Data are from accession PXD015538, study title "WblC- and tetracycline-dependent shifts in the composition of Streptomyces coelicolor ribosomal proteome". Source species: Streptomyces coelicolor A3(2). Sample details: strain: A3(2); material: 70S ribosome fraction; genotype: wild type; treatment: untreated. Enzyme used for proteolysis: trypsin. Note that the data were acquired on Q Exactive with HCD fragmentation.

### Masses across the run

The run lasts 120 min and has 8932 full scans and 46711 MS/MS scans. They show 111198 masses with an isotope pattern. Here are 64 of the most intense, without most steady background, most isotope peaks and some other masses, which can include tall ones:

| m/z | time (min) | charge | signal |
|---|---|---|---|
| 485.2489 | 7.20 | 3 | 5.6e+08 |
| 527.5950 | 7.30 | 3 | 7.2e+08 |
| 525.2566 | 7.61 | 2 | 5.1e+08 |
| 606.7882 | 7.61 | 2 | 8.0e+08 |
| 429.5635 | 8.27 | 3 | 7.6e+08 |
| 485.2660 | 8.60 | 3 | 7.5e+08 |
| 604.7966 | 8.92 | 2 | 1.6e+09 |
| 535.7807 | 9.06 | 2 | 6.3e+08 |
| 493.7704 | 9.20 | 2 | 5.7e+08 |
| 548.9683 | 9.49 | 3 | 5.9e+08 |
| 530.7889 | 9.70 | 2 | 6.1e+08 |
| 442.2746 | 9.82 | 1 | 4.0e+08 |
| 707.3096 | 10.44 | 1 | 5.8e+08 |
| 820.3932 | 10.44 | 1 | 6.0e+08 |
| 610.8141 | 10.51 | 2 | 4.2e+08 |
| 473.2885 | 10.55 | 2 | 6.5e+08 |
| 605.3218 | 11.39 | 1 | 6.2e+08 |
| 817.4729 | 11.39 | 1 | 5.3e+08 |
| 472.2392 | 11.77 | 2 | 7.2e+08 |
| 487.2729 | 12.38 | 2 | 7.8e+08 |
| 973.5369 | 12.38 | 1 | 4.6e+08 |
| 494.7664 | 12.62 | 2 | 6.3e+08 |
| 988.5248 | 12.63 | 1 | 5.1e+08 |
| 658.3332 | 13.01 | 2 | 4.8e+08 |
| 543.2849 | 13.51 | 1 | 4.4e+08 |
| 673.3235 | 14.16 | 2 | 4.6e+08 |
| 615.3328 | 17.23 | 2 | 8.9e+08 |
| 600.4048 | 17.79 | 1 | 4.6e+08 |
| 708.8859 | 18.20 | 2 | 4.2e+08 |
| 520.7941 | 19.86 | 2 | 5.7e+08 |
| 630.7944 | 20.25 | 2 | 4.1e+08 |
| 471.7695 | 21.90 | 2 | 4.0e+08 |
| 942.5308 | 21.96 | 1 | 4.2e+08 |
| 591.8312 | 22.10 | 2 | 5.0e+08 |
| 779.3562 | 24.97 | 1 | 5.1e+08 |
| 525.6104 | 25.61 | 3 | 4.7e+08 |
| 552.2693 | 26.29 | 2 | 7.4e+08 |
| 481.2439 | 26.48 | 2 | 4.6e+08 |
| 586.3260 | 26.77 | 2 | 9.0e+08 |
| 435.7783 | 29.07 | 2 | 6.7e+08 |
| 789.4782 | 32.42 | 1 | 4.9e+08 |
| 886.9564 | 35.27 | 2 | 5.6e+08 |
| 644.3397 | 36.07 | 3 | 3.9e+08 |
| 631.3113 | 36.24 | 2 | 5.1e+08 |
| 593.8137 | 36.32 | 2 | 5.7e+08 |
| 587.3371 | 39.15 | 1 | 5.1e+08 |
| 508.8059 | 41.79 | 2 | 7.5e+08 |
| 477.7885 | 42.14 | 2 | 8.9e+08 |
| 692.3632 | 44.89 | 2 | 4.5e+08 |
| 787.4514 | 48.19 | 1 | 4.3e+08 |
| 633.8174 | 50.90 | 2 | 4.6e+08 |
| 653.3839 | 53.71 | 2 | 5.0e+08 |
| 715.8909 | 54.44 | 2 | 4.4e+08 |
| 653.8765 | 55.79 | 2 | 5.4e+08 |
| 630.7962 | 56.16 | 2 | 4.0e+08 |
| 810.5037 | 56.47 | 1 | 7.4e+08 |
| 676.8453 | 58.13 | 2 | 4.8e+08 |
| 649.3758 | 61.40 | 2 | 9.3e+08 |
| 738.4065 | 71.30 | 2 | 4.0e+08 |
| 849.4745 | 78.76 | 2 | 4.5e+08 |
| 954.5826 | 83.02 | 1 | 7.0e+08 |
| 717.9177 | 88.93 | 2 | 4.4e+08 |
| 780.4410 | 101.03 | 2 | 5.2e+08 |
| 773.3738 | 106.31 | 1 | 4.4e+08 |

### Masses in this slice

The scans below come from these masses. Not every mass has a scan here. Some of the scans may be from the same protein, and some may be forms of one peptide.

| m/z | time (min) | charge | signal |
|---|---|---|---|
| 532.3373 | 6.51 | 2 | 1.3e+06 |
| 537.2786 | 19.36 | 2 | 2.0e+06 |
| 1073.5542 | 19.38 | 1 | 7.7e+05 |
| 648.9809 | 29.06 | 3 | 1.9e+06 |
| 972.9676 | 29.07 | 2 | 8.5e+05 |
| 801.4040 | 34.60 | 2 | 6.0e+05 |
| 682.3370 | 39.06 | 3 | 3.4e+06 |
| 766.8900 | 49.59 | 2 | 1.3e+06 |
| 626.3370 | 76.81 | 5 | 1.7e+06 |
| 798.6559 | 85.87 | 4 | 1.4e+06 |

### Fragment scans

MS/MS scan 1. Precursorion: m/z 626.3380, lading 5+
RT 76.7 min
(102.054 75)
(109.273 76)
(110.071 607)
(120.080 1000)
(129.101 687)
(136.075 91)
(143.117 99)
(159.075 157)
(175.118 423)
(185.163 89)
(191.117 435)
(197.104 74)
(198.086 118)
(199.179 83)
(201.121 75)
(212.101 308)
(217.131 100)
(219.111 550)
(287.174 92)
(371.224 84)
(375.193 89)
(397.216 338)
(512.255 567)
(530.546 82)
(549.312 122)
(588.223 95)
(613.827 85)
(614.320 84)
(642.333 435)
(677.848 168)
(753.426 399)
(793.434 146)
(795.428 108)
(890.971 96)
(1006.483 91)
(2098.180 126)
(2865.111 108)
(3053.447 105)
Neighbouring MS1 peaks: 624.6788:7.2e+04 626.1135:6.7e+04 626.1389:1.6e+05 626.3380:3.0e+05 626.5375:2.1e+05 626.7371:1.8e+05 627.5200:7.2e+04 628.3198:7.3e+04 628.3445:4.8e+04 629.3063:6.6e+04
Assigned peaks: y1 +R = 175.118, y3 +AE = 375.193, y4 +H = 512.255, y6 +KI = 753.426, y11^2+ = 613.827, y12^2+ +G = 642.333, y13^2+ +A = 677.848, y23^3+ = 795.428, b2 +FA = 219.111, b6 = 614.320, a2 = 191.117, internal-SA = 159.075, internal-PN = 212.101, E immonium = 102.054, H immonium = 110.071, F immonium = 120.080
Candidates, best first:
* FALPNAEILIHQPSAGLAGSASDIKIHAER picked at isotope +1 (90%)
From: ATP-dependent Clp protease proteolytic subunit 1 (clpP1, Q9F315)

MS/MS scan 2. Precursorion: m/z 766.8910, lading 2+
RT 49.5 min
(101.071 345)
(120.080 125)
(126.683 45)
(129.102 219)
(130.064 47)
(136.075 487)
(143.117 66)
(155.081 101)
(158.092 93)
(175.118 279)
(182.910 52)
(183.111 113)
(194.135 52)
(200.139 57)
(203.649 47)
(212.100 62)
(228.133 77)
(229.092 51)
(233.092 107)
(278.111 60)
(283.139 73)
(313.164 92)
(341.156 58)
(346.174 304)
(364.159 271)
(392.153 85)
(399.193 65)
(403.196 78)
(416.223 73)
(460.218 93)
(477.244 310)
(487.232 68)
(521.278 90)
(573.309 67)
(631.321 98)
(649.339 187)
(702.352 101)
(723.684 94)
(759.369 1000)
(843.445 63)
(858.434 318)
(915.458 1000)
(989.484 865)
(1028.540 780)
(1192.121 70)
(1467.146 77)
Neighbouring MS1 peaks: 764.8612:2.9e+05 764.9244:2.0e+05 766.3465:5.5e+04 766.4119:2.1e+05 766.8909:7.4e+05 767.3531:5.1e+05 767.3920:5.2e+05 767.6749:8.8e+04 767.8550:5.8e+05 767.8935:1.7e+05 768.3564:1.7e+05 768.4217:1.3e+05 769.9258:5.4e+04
Assigned peaks: y1 +R = 175.118, y4 +SGP = 416.223, y8 = 702.352, y9 +G = 759.369, y10 +V = 858.434, y11 +G = 915.458, y12 +L = 1028.540, b3 +GGY = 278.111, b5 +GG = 392.153, y1-NH3 = 158.092, y4-NH3 = 399.193, b6-H2O = 487.232, a5 = 364.159, internal-GP = 155.081, internal-GGI = 228.133, Y immonium = 136.075
Candidates, best first:
* GGYGGILGVGAGSASGPR (99%)
From: Probable cytosol aminopeptidase (pepA, Q9S2Q7)

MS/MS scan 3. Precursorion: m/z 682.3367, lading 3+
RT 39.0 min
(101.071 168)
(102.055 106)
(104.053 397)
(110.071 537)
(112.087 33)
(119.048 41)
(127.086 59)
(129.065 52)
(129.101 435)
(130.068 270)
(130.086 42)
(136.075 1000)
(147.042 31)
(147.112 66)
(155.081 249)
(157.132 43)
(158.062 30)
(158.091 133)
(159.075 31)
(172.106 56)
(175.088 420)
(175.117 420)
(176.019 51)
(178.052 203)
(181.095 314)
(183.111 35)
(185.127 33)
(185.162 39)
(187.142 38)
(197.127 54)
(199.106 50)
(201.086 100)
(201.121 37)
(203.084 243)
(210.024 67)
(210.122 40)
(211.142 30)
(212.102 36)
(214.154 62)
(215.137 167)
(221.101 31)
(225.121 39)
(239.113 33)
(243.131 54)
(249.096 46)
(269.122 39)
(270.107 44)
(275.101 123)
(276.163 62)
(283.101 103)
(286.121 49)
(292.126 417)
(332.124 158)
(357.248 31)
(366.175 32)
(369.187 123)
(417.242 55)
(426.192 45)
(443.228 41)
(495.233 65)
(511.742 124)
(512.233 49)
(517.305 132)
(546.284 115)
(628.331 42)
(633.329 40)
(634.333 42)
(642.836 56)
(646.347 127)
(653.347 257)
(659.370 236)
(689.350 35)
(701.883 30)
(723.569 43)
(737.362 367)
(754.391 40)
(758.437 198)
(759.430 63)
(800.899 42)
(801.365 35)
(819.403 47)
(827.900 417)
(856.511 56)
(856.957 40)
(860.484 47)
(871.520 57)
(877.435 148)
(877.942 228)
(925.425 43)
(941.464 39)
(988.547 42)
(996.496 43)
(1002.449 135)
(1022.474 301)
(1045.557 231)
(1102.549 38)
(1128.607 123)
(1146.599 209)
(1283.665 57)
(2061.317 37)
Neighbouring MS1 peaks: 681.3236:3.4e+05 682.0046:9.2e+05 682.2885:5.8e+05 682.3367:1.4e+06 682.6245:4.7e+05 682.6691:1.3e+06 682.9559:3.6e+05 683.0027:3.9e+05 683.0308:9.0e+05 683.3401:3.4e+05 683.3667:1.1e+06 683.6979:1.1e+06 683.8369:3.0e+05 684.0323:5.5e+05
Assigned peaks: y1 +R = 175.117, y2 +T = 276.163, y4 +QI = 517.305, y5 +E = 646.347, y6 +I = 759.430, y7 +T = 860.484, y8 +Q = 988.547, y9 +G = 1045.557, y10 +T = 1146.599, y11 +H = 1283.665, b2 +MA = 203.084, b3 +E = 332.124, y1-NH3 = 158.091, y5-H2O = 628.331, y10-H2O = 1128.607, y11-H2O^2+ = 633.329, a2 = 175.088, Q immonium = 101.071, E immonium = 102.055, M immonium = 104.053, H immonium = 110.071, R-NH3 immonium = 112.087
Candidates, best first:
* MAELTSQHTGQTIEQITR picked at isotope +1 (70%)
* MAELTSQ[Deamidated]HTGQTIEQITR (30%)
The extra dalton could be deamidation or an isotope peak.
From: ATP-dependent Clp protease proteolytic subunit 1 (clpP1, Q9F315)

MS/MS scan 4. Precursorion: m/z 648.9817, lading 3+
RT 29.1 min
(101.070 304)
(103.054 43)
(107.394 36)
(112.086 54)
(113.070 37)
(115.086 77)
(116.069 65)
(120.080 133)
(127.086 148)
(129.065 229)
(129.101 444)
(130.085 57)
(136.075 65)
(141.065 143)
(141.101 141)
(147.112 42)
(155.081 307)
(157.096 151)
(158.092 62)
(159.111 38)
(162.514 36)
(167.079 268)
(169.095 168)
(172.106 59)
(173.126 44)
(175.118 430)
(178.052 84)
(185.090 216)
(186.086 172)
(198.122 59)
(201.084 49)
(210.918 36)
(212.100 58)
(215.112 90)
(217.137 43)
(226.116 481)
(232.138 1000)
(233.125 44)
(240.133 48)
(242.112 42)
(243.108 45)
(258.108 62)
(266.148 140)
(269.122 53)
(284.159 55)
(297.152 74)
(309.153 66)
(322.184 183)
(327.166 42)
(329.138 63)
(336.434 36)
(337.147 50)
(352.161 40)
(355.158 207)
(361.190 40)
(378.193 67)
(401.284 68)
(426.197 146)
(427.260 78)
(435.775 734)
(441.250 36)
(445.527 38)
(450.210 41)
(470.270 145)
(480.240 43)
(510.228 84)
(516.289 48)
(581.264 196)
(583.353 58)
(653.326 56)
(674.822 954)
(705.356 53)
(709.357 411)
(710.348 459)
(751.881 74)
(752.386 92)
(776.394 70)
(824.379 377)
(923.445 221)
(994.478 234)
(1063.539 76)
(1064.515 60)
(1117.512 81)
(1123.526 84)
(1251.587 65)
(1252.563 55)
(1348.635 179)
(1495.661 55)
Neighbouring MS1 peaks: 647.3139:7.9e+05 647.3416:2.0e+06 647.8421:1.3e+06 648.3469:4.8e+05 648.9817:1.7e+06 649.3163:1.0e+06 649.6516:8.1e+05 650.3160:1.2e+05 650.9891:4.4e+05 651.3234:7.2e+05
Assigned peaks: y1 +R = 175.118, y2 +G = 232.138, y4 +YD = 510.228, y5 +A = 581.264, y6 +K = 709.357, y7 +D = 824.379, y8 +V = 923.445, y9 +A = 994.478, y10 +E = 1123.526, y12 +GA = 1251.587, y13 +P = 1348.635, y13^2+ = 674.822, y14^2+ +A = 710.348, b2 +GA = 129.065, b3 +G = 186.086, b4 +G = 243.108, y2-NH3 = 215.112, a2 = 101.070, a3 = 158.092, internal-GP-CO = 127.086, internal-AP-CO = 141.101, internal-GP = 155.081, internal-PS-CO = 157.096, internal-PS-H2O = 167.079, internal-AP = 169.095, internal-PS = 185.090, internal-AE = 201.084, internal-GGP = 212.100, internal-APG = 226.116, internal-GPS = 242.112, internal-GAE = 258.108, internal-PSV-H2O = 266.148, internal-PSV = 284.159, internal-APGA = 297.152, internal-PGAE = 355.158, internal-PGAEA = 426.197, R-NH3 immonium = 112.086, Y immonium = 136.075
Candidates, best first:
* GAGGPSVAPGAEAVDKAYDGR (99%)
From: Probable cytosol aminopeptidase (pepA, Q9S2Q7)

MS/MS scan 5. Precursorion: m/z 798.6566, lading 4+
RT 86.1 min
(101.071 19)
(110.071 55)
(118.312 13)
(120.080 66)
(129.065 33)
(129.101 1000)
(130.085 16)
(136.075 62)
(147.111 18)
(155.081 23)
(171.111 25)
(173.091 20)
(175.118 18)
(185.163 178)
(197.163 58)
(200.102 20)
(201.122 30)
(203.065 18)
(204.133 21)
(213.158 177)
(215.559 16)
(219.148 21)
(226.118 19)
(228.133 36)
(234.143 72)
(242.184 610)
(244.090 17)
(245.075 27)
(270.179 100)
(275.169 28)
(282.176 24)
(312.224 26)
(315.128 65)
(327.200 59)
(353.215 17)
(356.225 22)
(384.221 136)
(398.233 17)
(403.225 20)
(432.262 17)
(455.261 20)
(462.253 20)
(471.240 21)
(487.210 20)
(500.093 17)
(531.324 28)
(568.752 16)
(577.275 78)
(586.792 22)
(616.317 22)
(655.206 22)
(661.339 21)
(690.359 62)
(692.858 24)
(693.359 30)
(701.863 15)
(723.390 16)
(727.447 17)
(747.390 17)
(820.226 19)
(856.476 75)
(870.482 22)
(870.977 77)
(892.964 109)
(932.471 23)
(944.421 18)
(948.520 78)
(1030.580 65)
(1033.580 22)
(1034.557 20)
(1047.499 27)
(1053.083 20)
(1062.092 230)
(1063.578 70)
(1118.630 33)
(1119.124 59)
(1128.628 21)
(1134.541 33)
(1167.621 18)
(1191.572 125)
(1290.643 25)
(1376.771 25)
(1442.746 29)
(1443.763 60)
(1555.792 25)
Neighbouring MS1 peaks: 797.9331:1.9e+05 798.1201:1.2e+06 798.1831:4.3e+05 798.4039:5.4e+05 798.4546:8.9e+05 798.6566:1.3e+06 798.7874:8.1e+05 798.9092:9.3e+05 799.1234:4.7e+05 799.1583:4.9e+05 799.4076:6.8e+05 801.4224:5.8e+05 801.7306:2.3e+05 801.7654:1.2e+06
Assigned peaks: -
Candidates, best first: none found

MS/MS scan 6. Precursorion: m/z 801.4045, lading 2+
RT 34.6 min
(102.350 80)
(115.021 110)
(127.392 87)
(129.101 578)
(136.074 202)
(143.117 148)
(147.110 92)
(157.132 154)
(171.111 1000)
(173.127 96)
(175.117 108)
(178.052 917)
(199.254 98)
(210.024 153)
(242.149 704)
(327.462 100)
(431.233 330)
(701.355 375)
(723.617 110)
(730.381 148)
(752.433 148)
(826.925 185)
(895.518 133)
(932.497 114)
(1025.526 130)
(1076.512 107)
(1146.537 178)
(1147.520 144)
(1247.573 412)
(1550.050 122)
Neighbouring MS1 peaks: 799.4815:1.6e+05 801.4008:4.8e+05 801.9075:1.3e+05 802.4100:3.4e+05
Assigned peaks: y1 +R = 175.117, y4 +QGA = 431.233, y7 +AID = 730.381, y11 = 1146.537, y12 +T = 1247.573, b2 +VA = 171.111, b3 +A = 242.149, a2 = 143.117
Candidates, best first:
* VAAITSDDVAIDQGAR (90%)
From: ABC transport system integral membrane protein (SCO3110, Q9F2P0)

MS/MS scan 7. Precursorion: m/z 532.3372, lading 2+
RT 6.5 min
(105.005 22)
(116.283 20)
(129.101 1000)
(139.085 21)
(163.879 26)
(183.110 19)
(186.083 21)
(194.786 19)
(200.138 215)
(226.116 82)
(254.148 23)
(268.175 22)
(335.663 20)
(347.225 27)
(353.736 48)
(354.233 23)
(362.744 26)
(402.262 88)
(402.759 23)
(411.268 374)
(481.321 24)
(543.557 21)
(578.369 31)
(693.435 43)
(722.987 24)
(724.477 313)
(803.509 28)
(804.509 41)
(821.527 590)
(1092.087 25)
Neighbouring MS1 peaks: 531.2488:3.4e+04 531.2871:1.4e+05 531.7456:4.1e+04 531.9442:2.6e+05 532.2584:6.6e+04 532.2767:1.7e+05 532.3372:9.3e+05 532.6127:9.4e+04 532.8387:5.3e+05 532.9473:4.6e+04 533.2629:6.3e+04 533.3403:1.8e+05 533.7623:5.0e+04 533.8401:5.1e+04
Assigned peaks: -
Candidates, best first:
* KVVVHVQVR (45%)
* something else (55%)
From: Transposase (IS469, Q9R2U8), if the peptide is right

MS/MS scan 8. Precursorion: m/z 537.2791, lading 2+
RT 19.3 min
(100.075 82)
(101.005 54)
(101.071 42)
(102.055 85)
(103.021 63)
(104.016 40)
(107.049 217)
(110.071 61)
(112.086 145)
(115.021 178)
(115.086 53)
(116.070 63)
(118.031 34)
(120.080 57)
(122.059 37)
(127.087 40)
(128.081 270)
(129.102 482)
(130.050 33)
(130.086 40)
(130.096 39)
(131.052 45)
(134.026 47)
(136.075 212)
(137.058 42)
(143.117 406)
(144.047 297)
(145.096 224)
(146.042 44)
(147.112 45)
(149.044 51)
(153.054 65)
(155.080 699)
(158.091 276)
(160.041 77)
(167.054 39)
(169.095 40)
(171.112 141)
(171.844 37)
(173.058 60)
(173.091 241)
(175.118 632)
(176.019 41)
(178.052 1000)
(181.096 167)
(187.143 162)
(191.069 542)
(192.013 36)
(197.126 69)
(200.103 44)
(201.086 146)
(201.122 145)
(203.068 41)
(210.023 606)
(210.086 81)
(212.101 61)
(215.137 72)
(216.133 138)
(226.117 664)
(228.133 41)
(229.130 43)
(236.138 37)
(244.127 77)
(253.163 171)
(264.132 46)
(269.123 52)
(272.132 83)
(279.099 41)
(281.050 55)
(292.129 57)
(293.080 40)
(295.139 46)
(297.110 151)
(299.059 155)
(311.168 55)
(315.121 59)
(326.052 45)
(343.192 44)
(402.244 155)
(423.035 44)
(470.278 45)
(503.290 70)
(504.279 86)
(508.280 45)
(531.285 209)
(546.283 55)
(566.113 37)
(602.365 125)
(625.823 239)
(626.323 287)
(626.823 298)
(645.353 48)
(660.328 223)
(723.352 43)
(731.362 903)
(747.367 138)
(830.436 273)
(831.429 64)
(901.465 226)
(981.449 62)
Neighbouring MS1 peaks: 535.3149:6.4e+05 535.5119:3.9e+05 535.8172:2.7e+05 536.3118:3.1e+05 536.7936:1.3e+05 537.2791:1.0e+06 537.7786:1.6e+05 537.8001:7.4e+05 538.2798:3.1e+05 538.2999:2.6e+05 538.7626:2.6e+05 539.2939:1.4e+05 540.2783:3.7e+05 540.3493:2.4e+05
Assigned peaks: y1 +R = 175.118, y3 +LN = 402.244, y4 +E = 531.285, y5 +E = 660.328, y6 +A = 731.362, y7 +V = 830.436, y8 +A = 901.465, b2 +AT = 173.091, b3 +A = 244.127, b4 +V = 343.192, y1-NH3 = 158.091, y2-NH3 = 272.132, b2-H2O = 155.080, b3-H2O = 226.117, a2 = 145.096, a3 = 216.133, E immonium = 102.055, R-NH3 immonium = 112.086
Candidates, best first:
* ATAVAEELNR (99%)
From: Probable cytosol aminopeptidase (pepA, Q9S2Q7)

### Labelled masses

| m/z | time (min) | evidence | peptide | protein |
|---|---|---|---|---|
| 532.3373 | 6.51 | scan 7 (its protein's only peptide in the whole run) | KVVVHVQVR (only a guess) | IS469, if the peptide is right (rests on one peptide) |
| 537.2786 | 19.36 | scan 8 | ATAVAEELNR | pepA |
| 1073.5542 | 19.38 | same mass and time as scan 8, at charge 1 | ATAVAEELNR | pepA |
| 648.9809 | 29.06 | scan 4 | GAGGPSVAPGAEAVDKAYDGR | pepA |
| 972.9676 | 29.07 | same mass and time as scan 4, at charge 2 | GAGGPSVAPGAEAVDKAYDGR | pepA |
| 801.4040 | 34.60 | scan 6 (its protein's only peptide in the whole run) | VAAITSDDVAIDQGAR | ABC transport system integral membrane protein (Q9F2P0) (rests on one peptide) |
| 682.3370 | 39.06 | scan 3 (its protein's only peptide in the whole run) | MAELTSQHTGQTIEQITR picked at isotope +1 (uncertain) | clpP1 (rests on one peptide) |
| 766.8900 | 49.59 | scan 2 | GGYGGILGVGAGSASGPR | pepA |
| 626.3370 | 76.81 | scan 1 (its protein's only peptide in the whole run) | FALPNAEILIHQPSAGLAGSASDIKIHAER picked at isotope +1 | clpP1 (rests on one peptide) |
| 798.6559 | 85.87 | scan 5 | unknown | - |

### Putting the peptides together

- Scans 1 and 3: 2 peptides of ATP-dependent Clp protease proteolytic subunit 1 (clpP1, Q9F315). These scans cover residues 128-157 and 165-182 of its 219 residues.
- Scans 2, 4 and 8: 3 peptides of Probable cytosol aminopeptidase (pepA, Q9S2Q7). These scans cover residues 26-46, 190-199 and 242-259 of its 517 residues.